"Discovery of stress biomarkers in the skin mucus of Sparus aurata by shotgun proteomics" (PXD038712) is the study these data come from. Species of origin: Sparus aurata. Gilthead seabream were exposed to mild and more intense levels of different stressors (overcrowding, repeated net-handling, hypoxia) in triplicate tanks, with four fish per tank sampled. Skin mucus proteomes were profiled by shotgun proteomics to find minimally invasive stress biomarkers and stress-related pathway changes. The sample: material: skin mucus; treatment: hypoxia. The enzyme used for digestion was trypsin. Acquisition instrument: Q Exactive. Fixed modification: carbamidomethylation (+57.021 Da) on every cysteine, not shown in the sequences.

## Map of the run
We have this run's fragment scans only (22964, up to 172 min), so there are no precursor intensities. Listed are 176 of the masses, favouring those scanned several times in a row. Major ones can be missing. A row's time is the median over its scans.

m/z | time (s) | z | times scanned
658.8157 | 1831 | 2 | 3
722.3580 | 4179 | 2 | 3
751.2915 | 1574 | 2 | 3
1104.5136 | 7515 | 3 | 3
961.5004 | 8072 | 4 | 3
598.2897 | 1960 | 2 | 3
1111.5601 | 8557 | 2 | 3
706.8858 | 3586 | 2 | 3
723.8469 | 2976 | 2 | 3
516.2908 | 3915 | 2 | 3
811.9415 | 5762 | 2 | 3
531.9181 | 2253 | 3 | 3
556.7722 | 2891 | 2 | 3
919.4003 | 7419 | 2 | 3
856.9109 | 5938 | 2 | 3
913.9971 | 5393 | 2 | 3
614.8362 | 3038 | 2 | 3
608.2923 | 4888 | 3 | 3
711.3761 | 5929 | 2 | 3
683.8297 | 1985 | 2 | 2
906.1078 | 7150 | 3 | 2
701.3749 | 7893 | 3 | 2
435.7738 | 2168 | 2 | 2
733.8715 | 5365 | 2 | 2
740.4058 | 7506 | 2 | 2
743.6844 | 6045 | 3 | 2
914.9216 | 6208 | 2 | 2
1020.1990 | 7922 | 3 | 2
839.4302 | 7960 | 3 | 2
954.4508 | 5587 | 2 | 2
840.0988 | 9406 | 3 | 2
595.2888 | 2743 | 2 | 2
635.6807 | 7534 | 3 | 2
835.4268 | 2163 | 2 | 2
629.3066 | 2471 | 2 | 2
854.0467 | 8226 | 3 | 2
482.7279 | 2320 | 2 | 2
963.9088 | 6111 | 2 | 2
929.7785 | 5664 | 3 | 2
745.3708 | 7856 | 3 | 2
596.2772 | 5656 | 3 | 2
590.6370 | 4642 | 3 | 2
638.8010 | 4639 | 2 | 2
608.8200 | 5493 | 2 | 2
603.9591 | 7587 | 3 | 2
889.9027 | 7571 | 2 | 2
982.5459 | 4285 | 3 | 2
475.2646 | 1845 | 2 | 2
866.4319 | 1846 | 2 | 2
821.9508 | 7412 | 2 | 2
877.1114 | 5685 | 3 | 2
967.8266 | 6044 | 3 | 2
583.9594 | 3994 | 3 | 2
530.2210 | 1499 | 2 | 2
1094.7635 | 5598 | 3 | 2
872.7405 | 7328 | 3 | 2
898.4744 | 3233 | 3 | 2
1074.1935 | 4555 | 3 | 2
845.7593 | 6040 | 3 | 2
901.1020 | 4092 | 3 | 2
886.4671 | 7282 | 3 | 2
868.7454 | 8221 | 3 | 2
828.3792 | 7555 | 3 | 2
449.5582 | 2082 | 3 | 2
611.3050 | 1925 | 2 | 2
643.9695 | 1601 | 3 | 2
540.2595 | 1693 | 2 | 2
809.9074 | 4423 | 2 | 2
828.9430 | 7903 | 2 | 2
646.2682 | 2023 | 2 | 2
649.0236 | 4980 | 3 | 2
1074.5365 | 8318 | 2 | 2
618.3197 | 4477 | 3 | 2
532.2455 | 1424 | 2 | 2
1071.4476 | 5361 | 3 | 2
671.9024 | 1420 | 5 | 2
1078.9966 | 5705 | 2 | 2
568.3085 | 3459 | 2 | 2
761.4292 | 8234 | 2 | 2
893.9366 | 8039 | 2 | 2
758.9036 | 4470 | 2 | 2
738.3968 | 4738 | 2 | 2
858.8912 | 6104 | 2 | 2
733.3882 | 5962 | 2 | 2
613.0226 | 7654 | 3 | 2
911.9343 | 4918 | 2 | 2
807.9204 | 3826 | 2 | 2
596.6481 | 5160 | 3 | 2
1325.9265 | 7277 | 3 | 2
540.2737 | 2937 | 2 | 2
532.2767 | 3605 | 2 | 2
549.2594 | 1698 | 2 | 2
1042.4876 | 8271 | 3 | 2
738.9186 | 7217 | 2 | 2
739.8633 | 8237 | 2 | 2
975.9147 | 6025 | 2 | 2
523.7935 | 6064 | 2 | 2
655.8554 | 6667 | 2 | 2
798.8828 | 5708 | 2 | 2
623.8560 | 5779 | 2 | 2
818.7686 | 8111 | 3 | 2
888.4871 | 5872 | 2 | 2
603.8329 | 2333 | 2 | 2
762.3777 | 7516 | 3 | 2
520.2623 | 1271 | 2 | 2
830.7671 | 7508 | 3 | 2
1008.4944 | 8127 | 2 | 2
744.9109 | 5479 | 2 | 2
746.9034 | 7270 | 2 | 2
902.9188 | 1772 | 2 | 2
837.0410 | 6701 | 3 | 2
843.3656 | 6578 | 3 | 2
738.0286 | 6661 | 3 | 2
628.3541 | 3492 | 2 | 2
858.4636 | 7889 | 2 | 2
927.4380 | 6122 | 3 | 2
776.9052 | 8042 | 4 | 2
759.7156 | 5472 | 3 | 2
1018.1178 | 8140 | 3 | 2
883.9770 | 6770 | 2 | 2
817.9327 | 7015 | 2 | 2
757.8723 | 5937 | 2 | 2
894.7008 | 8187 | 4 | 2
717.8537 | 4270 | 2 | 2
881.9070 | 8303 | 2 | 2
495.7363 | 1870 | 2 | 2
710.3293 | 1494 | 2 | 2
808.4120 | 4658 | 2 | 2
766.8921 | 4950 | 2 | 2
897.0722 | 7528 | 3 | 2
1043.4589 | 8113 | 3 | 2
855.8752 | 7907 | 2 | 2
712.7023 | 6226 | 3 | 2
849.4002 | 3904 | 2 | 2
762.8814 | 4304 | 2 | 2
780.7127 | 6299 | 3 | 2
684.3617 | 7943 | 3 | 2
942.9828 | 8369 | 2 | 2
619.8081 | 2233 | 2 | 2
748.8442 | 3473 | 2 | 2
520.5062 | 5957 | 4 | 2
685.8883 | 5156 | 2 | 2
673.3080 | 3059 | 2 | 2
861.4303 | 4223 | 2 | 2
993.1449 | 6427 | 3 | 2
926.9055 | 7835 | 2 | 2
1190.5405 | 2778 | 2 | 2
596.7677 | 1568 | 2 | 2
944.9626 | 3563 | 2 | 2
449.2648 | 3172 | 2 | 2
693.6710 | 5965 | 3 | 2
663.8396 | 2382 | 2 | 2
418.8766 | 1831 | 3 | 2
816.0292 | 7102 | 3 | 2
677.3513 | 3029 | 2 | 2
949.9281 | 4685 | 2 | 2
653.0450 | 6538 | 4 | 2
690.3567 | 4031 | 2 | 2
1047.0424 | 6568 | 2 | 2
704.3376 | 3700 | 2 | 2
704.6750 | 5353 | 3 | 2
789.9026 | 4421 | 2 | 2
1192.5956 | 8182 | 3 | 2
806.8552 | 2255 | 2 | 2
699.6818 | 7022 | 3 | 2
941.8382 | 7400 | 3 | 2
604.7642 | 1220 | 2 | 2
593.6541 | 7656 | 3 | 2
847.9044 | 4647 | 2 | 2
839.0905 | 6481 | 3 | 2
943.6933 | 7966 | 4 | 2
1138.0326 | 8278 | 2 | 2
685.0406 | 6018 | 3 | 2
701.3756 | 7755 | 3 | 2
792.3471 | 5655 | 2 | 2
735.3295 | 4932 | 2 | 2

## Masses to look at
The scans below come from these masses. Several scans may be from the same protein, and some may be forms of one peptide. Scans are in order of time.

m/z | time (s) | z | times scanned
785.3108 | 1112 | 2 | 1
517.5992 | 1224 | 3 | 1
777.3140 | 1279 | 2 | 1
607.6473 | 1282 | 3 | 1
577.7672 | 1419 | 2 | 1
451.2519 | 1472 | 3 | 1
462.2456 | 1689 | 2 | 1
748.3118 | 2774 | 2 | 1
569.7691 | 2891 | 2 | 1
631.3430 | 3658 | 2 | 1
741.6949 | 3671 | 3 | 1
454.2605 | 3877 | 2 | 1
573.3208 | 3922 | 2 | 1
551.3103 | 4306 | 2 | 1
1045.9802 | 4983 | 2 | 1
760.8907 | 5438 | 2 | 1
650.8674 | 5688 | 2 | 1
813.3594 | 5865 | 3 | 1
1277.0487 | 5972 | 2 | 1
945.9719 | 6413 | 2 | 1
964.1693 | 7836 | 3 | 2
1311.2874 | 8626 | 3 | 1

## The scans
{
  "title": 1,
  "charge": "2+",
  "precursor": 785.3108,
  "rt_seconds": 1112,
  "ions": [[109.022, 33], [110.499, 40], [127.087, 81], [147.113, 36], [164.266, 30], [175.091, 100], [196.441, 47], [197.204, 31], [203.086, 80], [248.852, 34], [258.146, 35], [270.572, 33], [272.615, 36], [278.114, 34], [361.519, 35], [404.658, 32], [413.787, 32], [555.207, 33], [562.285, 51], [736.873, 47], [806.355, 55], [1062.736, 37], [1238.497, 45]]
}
Assigned peaks: y1 (147.113), y5 (562.285), y7 (806.355), y11 (1238.497), b2 (203.086), y2-H2O (258.146), a2 (175.091)
Proposed sequence: AMENGNM[Oxidation]DEASQEK (90%)
Protein: Oxysterol-binding protein (OSBPL2, A0A671TZI1)

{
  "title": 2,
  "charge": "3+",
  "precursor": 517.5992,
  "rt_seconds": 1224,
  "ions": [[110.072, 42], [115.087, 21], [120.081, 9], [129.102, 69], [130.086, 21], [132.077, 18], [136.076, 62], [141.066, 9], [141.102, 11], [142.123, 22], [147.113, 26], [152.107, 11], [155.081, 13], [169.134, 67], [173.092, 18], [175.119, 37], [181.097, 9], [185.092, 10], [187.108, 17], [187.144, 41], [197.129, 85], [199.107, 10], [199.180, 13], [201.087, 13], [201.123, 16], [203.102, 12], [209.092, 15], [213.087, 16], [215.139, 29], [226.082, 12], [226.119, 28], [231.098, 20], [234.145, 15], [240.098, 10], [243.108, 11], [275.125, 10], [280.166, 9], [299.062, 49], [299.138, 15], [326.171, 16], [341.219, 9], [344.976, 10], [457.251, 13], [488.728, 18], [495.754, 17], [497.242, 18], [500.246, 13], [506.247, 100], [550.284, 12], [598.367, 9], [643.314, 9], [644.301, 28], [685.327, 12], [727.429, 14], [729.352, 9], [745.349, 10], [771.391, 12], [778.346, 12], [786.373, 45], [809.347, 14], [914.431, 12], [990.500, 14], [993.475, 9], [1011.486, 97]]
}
Assigned peaks: y1 (147.113), y2 (234.145), y4 (500.246), y6 (685.327), y7 (786.373), y8 (914.431), y9 (1011.486), y9^2 (506.247), b2 (215.139), y1-H2O (129.102), y1-NH3 (130.086), y3-H2O^2 (173.092), y9-H2O (993.475), y9-H2O^2 (497.242), b2-H2O (197.129), b3-H2O (326.171), a2 (187.144), internal TE-CO (203.102), internal TE-H2O (213.087), internal PQ (226.119), internal TE (231.098), H immonium (110.072)
Proposed sequence: LTEPVPQTNAHESK (99%)
Protein: 1-phosphatidylinositol 4,5-bisphosphate phosphodiesterase gamma (PLCG1, A0A671WFK0)

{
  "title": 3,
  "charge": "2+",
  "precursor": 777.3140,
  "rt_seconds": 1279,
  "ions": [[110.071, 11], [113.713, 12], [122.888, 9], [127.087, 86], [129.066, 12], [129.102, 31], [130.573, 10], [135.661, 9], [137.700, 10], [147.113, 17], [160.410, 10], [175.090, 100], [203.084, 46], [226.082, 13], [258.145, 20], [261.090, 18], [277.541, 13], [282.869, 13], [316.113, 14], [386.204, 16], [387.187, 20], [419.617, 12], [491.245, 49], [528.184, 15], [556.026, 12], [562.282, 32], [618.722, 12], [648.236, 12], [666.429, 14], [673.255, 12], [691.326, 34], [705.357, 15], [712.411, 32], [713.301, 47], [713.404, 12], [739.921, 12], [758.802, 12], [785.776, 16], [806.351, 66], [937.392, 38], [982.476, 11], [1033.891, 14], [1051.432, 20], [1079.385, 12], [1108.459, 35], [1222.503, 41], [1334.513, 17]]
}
Relative to scan 1, the neutral mass is about 15.99 Da lighter. Shared peaks include scan 1's b2, y1, y5 and y7. Moved by the same mass: scan 1's y11 to 1222.503.
Assigned peaks: y1 (147.113), y4 (491.245), y5 (562.282), y6 (691.326), y7 (806.351), y8 (937.392), y9 (1051.432), y10 (1108.459), y11 (1222.503), b2 (203.084), y1-H2O (129.102), y2-H2O (258.145), y3-H2O (386.204), y3-NH3 (387.187), y12-NH3 (1334.513), a2 (175.090), internal ME (261.090), internal DEA (316.113)
Proposed sequence: AMENGNMDEASQEK (99%)
Protein: Oxysterol-binding protein (OSBPL2, A0A671TZI1)

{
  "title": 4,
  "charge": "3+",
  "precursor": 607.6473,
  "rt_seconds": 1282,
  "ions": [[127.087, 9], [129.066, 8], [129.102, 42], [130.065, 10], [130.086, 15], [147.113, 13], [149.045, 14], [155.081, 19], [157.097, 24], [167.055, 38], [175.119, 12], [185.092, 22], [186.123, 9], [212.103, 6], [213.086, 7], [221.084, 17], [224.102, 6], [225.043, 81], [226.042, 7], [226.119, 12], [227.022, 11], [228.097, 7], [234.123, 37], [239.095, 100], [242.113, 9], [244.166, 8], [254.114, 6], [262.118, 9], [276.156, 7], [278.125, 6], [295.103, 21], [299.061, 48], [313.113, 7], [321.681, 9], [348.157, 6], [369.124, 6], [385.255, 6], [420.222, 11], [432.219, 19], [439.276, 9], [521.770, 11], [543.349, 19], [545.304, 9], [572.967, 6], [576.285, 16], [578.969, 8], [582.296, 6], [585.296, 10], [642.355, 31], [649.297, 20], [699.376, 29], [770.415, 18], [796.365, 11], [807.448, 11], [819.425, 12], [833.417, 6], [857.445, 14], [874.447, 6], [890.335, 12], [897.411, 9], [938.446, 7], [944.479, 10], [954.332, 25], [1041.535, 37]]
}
Assigned peaks: y1 (175.119), y4 (432.219), y5 (545.304), y6 (642.355), y6^2 (321.681), y7 (699.376), y8 (770.415), y9 (857.445), y10 (944.479), y11 (1041.535), b2 (185.092), b3 (242.113), y9-H2O^2 (420.222), b3-H2O (224.102), a2 (157.097), internal AGP (226.119)
Proposed sequence: SPGPQQGKPSSAGPIEAGR (99%)
Protein: Interferon regulatory factor 2 binding protein 1 (IRF2BP1, A0A671WQ58)

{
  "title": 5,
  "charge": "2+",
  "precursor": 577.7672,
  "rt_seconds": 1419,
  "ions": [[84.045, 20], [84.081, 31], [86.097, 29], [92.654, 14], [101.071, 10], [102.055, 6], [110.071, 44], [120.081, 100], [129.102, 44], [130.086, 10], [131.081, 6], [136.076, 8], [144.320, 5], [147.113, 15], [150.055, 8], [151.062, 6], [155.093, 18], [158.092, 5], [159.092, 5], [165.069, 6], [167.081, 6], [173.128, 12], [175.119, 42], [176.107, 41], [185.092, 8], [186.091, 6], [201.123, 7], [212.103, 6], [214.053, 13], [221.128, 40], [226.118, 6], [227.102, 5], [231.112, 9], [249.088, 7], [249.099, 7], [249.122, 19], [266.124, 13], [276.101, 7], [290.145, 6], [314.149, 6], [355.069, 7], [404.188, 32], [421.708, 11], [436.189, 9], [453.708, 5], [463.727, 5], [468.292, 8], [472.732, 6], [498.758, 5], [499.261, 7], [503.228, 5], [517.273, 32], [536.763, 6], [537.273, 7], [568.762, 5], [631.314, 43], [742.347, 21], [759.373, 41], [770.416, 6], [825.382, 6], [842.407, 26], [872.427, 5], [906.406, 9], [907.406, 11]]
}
Assigned peaks: y1 (175.119), y2 (290.145), y3 (404.188), y4 (517.273), y5 (631.314), y6 (759.373), y7 (906.406), y7^2 (453.708), b2 (249.122), y1-NH3 (158.092), y4-H2O (499.261), y6-NH3 (742.347), y7-CH4SO (842.407), y7-CH4SO^2 (421.708), b2-H2O (231.112), a2 (221.128), p-H2O^2 (568.762), internal TM[Oxidation] (249.088), internal M[Oxidation]Q (276.101), internal M[Oxidation]QNL (503.228), Q-NH3 immonium (84.045), L/I immonium (86.097), Q immonium (101.071), F immonium (120.081)
Proposed sequence: FTM[Oxidation]QNLNDR (99%)
Protein: Keratin, type I cytoskeletal 13-like (LOC115575999, A0A671WD09) (or a close relative)

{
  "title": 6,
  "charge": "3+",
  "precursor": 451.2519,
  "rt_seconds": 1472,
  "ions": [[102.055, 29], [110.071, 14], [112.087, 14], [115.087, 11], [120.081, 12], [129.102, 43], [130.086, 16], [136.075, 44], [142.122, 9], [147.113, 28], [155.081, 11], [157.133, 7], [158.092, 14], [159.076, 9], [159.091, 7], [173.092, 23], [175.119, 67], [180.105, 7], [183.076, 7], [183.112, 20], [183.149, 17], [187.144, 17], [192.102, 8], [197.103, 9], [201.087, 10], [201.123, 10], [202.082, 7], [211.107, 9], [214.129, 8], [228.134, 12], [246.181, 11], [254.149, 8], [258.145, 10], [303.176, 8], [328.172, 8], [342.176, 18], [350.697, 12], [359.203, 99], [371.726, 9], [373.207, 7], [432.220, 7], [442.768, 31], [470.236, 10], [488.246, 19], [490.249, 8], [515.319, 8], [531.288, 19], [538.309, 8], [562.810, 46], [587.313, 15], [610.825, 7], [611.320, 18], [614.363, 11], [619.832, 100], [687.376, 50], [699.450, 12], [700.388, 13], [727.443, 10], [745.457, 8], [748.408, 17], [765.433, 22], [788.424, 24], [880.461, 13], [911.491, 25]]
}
Assigned peaks: y1 (175.119), y3 (359.203), y3^2 (180.105), y4 (488.246), y5 (587.313), y8 (911.491), y10^2 (562.810), y11^2 (619.832), b2 (228.134), b5 (538.309), b7 (765.433), y1-NH3 (158.092), y3-NH3 (342.176), y4-H2O (470.236), y11-H2O^2 (610.825), y11-NH3^2 (611.320), b2-NH3 (211.107), b7-NH3 (748.408), internal GR (214.129), internal NGR (328.172), E immonium (102.055), R-NH3 immonium (112.087)
Proposed sequence: LNGRPINVEPSR (99%)
Protein: RNA binding motif protein 4.3 (LOC115589474, A0A671XUQ8)

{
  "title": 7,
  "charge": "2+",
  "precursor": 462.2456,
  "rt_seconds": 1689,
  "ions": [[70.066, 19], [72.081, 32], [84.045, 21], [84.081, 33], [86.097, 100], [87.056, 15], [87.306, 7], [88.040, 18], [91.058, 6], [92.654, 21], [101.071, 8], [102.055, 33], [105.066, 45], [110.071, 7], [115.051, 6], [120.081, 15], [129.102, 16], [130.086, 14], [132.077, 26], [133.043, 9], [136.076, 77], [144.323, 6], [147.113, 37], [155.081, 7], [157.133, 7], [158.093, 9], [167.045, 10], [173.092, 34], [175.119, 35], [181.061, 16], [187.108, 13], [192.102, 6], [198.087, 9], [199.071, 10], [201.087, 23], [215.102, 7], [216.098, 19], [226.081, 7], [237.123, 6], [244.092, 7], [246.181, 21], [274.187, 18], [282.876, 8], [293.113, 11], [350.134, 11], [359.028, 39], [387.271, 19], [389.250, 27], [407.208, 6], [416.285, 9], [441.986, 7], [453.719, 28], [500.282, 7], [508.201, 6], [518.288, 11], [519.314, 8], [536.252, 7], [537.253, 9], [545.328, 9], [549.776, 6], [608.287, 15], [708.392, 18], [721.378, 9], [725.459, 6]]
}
Assigned peaks: y1 (147.113), y2 (246.181), y4 (416.285), y5 (545.328), y6 (708.392), b2 (216.098), b4 (508.201), y1-H2O (129.102), y1-NH3 (130.086), b2-H2O (198.087), b2-NH3 (199.071), internal YEG (350.134), V immonium (72.081), E-H2O immonium (84.045), K-NH3 immonium (84.081), L/I immonium (86.097), Q immonium (101.071), E immonium (102.055), Y immonium (136.076)
Proposed sequence: SQYEGIVK (98%)
Protein: Si:ch211-243g18.2 (si:ch211-243g18.2, A0A671XZM5)

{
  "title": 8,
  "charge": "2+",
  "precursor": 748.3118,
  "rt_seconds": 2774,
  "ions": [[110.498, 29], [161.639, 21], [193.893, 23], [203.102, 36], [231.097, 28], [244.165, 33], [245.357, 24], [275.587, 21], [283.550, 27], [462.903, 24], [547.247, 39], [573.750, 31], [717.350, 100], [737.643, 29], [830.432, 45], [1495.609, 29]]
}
Assigned peaks: y5 (547.247), y7 (717.350), y8 (830.432), b2 (231.097), a2 (203.102), p (1495.609)
Proposed sequence: TEDCCLGIDEAGR (90%)
Protein: Ribonuclease (RNASEH2A, A0A671YHT2)

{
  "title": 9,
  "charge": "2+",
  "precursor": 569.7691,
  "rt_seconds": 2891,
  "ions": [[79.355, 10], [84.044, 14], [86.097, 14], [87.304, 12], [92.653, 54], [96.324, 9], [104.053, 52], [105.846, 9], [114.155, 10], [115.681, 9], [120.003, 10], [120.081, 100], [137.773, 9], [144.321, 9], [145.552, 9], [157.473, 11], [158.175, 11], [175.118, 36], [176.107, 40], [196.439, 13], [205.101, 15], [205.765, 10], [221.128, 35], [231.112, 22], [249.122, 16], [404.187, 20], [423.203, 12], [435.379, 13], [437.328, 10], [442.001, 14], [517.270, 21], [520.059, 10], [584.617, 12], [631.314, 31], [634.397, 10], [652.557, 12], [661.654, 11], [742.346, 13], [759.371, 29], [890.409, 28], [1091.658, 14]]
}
Against scan 5, this peptide measures about 16.00 Da lighter. The peaks in common include that scan's b2, y1, y3, y4, y5 and y6. Moved by the same mass: that scan's y7 to 890.409.
Assigned peaks: y1 (175.118), y3 (404.187), y4 (517.270), y5 (631.314), y6 (759.371), y7 (890.409), b2 (249.122), y6-NH3 (742.346), b2-H2O (231.112), a2 (221.128), Q-NH3 immonium (84.044), L/I immonium (86.097), M immonium (104.053), F immonium (120.081)
Proposed sequence: FTMQNLNDR (99%)
Protein: Keratin, type I cytoskeletal 13-like (LOC115575999, A0A671WD09) (or a close relative)

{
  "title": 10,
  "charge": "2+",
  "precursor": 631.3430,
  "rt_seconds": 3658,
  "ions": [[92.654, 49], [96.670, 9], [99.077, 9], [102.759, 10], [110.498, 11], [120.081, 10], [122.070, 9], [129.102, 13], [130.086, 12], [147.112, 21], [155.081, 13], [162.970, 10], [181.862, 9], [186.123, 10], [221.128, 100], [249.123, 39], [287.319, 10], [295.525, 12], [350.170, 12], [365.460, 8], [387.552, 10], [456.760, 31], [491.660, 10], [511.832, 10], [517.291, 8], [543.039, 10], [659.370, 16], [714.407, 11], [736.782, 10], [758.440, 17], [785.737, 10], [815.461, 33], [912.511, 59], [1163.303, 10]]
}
Assigned peaks: y1 (147.112), y4 (517.291), y6 (659.370), y7 (758.440), y8 (815.461), y9 (912.511), y9^2 (456.760), b2 (249.123), b3 (350.170), y1-H2O (129.102), y1-NH3 (130.086), a2 (221.128), internal PG (155.081), F immonium (120.081)
Proposed sequence: TFTPGVAAQLEK (99%)
Protein: Small nuclear ribonucleoprotein polypeptide A' (SNRPA1, A0A671UBW3)

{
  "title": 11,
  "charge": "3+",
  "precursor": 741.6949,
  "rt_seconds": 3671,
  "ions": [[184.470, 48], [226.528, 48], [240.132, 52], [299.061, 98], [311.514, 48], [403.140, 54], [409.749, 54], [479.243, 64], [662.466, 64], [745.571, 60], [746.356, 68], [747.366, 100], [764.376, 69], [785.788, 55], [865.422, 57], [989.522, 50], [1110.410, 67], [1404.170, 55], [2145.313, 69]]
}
Assigned peaks: y5 (479.243), y8 (764.376), y9 (865.422), b7 (746.356), y8-NH3 (747.366)
Proposed sequence: YVAAHGFPNTSGGVTGLDSSTGK (60%)
Protein: Vacuolar protein sorting-associated protein 72 homolog (VPS72, A0A671WX33), if the peptide is right

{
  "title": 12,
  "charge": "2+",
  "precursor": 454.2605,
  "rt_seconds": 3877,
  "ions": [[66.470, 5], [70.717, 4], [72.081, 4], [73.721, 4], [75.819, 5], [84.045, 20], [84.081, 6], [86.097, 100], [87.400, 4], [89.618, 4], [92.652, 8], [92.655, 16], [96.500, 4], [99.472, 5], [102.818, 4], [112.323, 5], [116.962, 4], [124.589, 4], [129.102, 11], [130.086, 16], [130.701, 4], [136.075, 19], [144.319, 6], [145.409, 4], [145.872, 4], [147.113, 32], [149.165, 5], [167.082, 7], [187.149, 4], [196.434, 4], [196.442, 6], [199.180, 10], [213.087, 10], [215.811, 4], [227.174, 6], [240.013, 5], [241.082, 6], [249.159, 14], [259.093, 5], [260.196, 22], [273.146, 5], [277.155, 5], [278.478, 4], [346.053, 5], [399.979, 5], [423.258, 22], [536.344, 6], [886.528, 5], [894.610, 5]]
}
Assigned peaks: y1 (147.113), y2 (260.196), y3 (423.258), y4 (536.344), b2 (259.093), y1-H2O (129.102), y1-NH3 (130.086), b2-H2O (241.082), internal LI-CO (199.180), internal LI (227.174), internal IY-CO (249.159), internal IY (277.155), E-H2O immonium (84.045), K-NH3 immonium (84.081), L/I immonium (86.097), Y immonium (136.075)
Proposed sequence: EELIYLK (95%)
Protein: Keratin, type I cytoskeletal 13-like (LOC115575999, A0A671WD09) (or a close relative)

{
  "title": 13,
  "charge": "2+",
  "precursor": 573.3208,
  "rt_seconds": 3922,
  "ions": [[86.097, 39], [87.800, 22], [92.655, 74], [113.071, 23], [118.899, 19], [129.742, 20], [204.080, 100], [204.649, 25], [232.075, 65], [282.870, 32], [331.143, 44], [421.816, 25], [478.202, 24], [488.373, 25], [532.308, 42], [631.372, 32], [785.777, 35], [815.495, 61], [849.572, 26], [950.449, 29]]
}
Assigned peaks: y5 (532.308), y6 (631.372), y8 (815.495), b2 (232.075), b3 (331.143), a2 (204.080), L/I immonium (86.097)
Proposed sequence: CAVALVGNLTK (90%)
Protein: Plakophilin 1b (PKP1, A0A671YUV4)

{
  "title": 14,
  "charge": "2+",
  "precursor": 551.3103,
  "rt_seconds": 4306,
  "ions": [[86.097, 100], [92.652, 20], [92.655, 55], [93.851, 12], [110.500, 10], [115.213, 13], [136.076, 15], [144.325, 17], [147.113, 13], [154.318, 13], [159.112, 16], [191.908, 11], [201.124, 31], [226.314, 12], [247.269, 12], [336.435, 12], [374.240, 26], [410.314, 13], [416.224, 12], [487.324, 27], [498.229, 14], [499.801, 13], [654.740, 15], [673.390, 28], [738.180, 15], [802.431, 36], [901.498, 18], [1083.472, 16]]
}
Assigned peaks: y1 (147.113), y4 (374.240), y5 (487.324), y7 (673.390), y8 (802.431), y9 (901.498), b2 (201.124), L/I immonium (86.097)
Proposed sequence: LSVEADIGGLK (99%)
Protein: Keratin, type I cytoskeletal 13-like (LOC115575999, A0A671WD09) (or a close relative)

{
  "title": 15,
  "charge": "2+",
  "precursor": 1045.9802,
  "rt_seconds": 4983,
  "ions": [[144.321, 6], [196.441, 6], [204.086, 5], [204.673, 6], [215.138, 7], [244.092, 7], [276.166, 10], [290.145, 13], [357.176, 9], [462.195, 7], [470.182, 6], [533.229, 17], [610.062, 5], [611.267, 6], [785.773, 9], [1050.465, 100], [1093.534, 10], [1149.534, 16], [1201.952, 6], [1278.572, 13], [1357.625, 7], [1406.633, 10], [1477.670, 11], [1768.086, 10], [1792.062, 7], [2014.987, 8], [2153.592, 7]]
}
Assigned peaks: y2 (290.145), y4 (462.195), y5 (533.229), y9 (1050.465), y10 (1149.534), y11 (1278.572), y12 (1406.633), y13 (1477.670), b2 (215.138), internal AGD (244.092), internal QEV (357.176)
Proposed sequence: ITGNNNAQEVPCFLAGDDR (99%)
Protein: Eosinophil peroxidase-like (LOC115581872, A0A671V1D3)

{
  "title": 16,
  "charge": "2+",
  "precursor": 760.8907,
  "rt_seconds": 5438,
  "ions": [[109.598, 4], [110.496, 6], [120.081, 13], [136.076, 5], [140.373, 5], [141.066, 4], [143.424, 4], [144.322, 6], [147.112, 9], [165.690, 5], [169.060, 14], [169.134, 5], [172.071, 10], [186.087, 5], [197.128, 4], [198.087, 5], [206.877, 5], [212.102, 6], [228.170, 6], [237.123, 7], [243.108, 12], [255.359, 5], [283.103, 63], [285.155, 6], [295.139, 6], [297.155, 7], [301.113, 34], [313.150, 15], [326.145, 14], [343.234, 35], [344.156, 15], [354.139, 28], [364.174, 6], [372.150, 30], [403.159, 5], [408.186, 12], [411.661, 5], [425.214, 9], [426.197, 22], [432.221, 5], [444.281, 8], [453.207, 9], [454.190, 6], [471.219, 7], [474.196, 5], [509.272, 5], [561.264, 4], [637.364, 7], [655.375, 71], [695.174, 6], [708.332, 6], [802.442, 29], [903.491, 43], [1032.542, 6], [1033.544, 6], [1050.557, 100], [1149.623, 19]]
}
Assigned peaks: y1 (147.112), y3 (343.234), y4 (444.281), y6 (655.375), y7 (802.442), y8 (903.491), y9 (1050.557), y10 (1149.623), b3 (301.113), b4 (372.150), b5 (471.219), y2-H2O (228.170), y6-H2O (637.364), y9-H2O (1032.542), b2-H2O (169.060), b3-H2O (283.103), b4-H2O (354.139), b5-H2O (453.207), b5-NH3 (454.190), a4 (344.156), internal PV-CO (169.134), internal GN (172.071), internal NA (186.087), internal PV (197.128), internal PN (212.102), internal GNA (243.108), internal NAV (285.155), internal PNT-H2O (295.139), internal PNT (313.150), internal NAVF (432.221), internal PNTPV (509.272), F immonium (120.081), y9-H2O M+1 (1033.544)
Proposed sequence: EGNAVFTFPNTPVK (99%)
Protein: Sulfide:quinone oxidoreductase, mitochondrial (SQOR, A0A671WFM4)

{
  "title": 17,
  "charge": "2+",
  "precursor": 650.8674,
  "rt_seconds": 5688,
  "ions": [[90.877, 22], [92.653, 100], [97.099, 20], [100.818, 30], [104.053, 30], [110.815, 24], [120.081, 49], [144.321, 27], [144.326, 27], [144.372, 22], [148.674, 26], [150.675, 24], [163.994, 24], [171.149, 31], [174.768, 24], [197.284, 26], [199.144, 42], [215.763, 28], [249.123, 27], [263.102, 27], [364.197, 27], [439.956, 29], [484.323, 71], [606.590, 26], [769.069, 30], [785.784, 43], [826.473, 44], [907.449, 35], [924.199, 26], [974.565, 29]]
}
Assigned peaks: y4 (484.323), y8 (826.473), b2 (199.144), a2 (171.149), F immonium (120.081)
Proposed sequence: VVFEGGLDPIVR (90%)
Protein: Eosinophil peroxidase-like (LOC115581872, A0A671V1D3)

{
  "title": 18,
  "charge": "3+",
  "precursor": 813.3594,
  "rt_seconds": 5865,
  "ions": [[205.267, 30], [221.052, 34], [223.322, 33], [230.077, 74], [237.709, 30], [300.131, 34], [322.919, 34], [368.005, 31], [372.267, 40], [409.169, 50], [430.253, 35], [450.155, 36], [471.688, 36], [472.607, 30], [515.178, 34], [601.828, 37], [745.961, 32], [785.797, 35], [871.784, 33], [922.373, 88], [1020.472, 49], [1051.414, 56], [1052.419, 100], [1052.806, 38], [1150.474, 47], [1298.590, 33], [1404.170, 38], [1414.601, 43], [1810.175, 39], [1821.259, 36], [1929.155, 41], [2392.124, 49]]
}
Assigned peaks: y8 (922.373), y9 (1051.414), y10 (1150.474), b2 (230.077)
Proposed sequence: DNLTLWTSDNQVEGEDTEESR (60%)
Protein: Tyrosine 3-monooxygenase/tryptophan 5-monooxygenase activation protein, beta polypeptide like (LOC115567184, A0A671V5M6), if the peptide is right

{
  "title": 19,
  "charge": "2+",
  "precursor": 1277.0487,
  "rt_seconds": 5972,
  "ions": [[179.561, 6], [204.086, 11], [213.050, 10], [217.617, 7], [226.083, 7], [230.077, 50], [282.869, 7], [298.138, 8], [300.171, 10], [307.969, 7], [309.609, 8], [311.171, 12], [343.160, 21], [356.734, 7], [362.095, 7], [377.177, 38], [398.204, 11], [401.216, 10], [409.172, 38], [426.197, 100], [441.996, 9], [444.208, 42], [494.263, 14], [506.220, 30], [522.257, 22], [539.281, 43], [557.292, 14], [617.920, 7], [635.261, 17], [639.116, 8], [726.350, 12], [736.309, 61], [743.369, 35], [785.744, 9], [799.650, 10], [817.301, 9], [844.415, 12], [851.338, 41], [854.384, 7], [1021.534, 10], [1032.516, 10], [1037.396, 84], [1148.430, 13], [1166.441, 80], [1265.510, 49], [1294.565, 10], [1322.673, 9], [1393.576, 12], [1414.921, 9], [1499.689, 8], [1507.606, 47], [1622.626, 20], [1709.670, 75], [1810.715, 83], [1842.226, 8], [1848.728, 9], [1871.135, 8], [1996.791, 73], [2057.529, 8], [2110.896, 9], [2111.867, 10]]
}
Assigned peaks: y3 (377.177), y4 (506.220), y5 (635.261), y6 (736.309), y7 (851.338), y9 (1037.396), y10 (1166.441), y11 (1265.510), y12 (1393.576), y13 (1507.606), y14 (1622.626), y15 (1709.670), y16 (1810.715), y17 (1996.791), b2 (230.077), b3 (343.160), b4 (444.208), b5 (557.292), b6 (743.369), b7 (844.415), y10-H2O (1148.430), b2-NH3 (213.050), b4-H2O (426.197), b5-H2O (539.281), b6-NH3 (726.350), internal LW (300.171), internal TLW (401.216)
Proposed sequence: DNLTLWTSDNQVEGEDTEESRD (99%)
Protein: Tyrosine 3-monooxygenase/tryptophan 5-monooxygenase activation protein, beta polypeptide like (LOC115567184, A0A671V5M6)

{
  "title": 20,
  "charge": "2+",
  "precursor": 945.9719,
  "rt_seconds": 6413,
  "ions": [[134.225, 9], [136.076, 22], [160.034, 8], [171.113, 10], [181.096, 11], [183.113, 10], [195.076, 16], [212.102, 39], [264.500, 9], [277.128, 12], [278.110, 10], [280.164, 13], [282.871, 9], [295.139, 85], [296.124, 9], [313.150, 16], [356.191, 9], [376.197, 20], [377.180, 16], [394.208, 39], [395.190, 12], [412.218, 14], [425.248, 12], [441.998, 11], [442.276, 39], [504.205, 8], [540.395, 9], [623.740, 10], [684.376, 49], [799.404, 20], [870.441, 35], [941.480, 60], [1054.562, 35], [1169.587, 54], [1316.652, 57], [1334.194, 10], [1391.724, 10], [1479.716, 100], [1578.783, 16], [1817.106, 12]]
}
Assigned peaks: y4 (442.276), y6 (684.376), y7 (799.404), y8 (870.441), y9 (941.480), y10 (1054.562), y11 (1169.587), y12 (1316.652), y13 (1479.716), y14 (1578.783), b2 (212.102), b3 (313.150), b4 (412.218), y4-NH3 (425.248), b2-NH3 (195.076), b3-H2O (295.139), b3-NH3 (296.124), b4-H2O (394.208), b4-NH3 (395.190), internal LG (171.113), Y immonium (136.076)
Proposed sequence: NPTVYFDIAADNQPLGR (99%)
Protein: Peptidyl-prolyl cis-trans isomerase (PPIF, A0A671XFE4)

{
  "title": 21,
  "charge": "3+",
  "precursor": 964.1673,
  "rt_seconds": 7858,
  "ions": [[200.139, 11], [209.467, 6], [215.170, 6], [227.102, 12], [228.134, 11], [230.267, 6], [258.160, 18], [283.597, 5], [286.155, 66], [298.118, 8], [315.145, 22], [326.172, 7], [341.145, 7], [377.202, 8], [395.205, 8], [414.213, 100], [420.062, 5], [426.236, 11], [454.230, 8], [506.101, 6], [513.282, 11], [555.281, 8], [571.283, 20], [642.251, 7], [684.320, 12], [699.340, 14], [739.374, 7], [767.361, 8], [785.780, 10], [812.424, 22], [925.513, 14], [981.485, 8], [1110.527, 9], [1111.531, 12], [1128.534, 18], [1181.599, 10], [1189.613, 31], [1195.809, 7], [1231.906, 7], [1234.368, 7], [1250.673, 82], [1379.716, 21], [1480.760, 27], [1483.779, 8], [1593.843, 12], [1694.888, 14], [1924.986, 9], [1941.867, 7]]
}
Assigned peaks: y3 (377.202), y5 (571.283), y6 (699.340), y7 (812.424), y8 (925.513), y11 (1250.673), y12 (1379.716), y13 (1480.760), y14 (1593.843), y15 (1694.888), y17 (1924.986), y22^2 (1189.613), b2 (286.155), b3 (414.213), b4 (513.282), b6 (739.374), a2 (258.160), internal QV-CO (200.139), internal PE (227.102), internal QV (228.134), internal WQ (315.145), internal VPE (326.172), internal PEGG (341.145), internal QVPE (454.230), internal PEGGLT (555.281)
Proposed sequence: VWQVPEGGLTETLTEPEVILQGHTEK (99%)
Protein: Coronin (CORO7, A0A671Y994)

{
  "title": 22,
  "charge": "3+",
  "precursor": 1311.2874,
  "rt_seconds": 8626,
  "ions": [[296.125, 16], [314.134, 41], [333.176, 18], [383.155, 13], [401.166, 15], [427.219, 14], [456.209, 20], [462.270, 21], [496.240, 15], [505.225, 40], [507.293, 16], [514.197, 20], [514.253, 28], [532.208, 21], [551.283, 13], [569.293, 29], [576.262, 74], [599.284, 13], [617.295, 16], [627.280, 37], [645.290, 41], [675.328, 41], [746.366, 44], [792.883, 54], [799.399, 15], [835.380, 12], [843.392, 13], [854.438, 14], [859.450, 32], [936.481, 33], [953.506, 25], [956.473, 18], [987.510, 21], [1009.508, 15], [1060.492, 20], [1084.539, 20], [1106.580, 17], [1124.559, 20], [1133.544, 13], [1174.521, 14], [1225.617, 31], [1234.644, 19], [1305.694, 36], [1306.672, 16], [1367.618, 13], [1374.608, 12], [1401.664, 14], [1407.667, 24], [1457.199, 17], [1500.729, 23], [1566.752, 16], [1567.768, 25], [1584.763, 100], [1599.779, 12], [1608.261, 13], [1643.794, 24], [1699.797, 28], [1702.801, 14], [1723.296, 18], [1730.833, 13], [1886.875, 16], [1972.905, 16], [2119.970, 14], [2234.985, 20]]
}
Assigned peaks: y3 (333.176), y5 (505.225), y6 (576.262), y7 (675.328), y8 (746.366), y9 (859.450), y10 (987.510), y11 (1124.559), y12 (1225.617), y15 (1584.763), y15^2 (792.883), y16 (1699.797), y18 (1972.905), y19 (2119.970), y19^2 (1060.492), y20 (2234.985), y30^2 (1643.794), b4 (427.219), b5 (514.253), b6 (645.290), b8 (843.392), b9 (956.473), b10 (1084.539), y15-H2O (1566.752), b5-H2O (496.240), b6-H2O (627.280), a6 (617.295), internal PDT-H2O (296.125), internal PDT (314.134), internal PDTS (401.166), internal PDTSM (532.208), y15-H2O M+1 (1567.768)
Proposed sequence: LPDTSMPTIQNSVNVVDFSWDPFDTHQLAVAGDDAK with an M+1 precursor (98%)
Protein: Coronin (CORO7, A0A671Y994)

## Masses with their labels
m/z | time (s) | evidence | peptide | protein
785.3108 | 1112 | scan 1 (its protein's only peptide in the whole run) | AMENGNM[Oxidation]DEASQEK | OSBPL2 (rests on one peptide)
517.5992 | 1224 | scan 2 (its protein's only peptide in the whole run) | LTEPVPQTNAHESK | PLCG1 (rests on one peptide)
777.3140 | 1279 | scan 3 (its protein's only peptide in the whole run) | AMENGNMDEASQEK | OSBPL2 (rests on one peptide)
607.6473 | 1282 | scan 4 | SPGPQQGKPSSAGPIEAGR | IRF2BP1
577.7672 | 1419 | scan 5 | FTM[Oxidation]QNLNDR | Keratin, type I cytoskeletal 13-like (A0A671WD09) (or a close relative)
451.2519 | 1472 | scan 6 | LNGRPINVEPSR | RNA binding motif protein 4.3 (A0A671XUQ8)
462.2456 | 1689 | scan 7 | SQYEGIVK | si:ch211-243g18.2
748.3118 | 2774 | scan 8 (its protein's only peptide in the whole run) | TEDCCLGIDEAGR | RNASEH2A (rests on one peptide)
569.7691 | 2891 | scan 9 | FTMQNLNDR | Keratin, type I cytoskeletal 13-like (A0A671WD09) (or a close relative)
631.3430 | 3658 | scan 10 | TFTPGVAAQLEK | SNRPA1
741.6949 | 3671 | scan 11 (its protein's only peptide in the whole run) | YVAAHGFPNTSGGVTGLDSSTGK (uncertain) | VPS72, if the peptide is right (rests on one peptide)
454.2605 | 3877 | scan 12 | EELIYLK | Keratin, type I cytoskeletal 13-like (A0A671WD09) (or a close relative)
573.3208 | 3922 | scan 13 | CAVALVGNLTK | PKP1
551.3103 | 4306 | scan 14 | LSVEADIGGLK | Keratin, type I cytoskeletal 13-like (A0A671WD09) (or a close relative)
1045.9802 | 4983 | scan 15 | ITGNNNAQEVPCFLAGDDR | Eosinophil peroxidase-like (A0A671V1D3)
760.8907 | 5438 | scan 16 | EGNAVFTFPNTPVK | SQOR
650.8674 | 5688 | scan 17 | VVFEGGLDPIVR | Eosinophil peroxidase-like (A0A671V1D3)
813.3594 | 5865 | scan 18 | DNLTLWTSDNQVEGEDTEESR (uncertain) | Tyrosine 3-monooxygenase/tryptophan 5-monooxygenase activation protein, beta polypeptide like (A0A671V5M6), if the peptide is right
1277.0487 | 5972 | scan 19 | DNLTLWTSDNQVEGEDTEESRD | Tyrosine 3-monooxygenase/tryptophan 5-monooxygenase activation protein, beta polypeptide like (A0A671V5M6)
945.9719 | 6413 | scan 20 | NPTVYFDIAADNQPLGR | PPIF
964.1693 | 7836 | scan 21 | VWQVPEGGLTETLTEPEVILQGHTEK | CORO7
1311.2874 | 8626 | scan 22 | LPDTSMPTIQNSVNVVDFSWDPFDTHQLAVAGDDAK with an M+1 precursor | CORO7

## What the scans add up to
- Scans 5, 9, 12 and 14: 3 peptides of Keratin, type I cytoskeletal 13-like (LOC115575999, A0A671WD09). These scans cover residues 88-96, 183-193 and 215-221 of its 444 residues.
- Scans 15 and 17: 2 peptides of Eosinophil peroxidase-like (LOC115581872, A0A671V1D3). These scans cover residues 410-428 and 561-572 of its 905 residues.
- Scans 21 and 22: 2 peptides of Coronin (CORO7, A0A671Y994). These scans cover residues 537-572 and 575-600 of its 930 residues.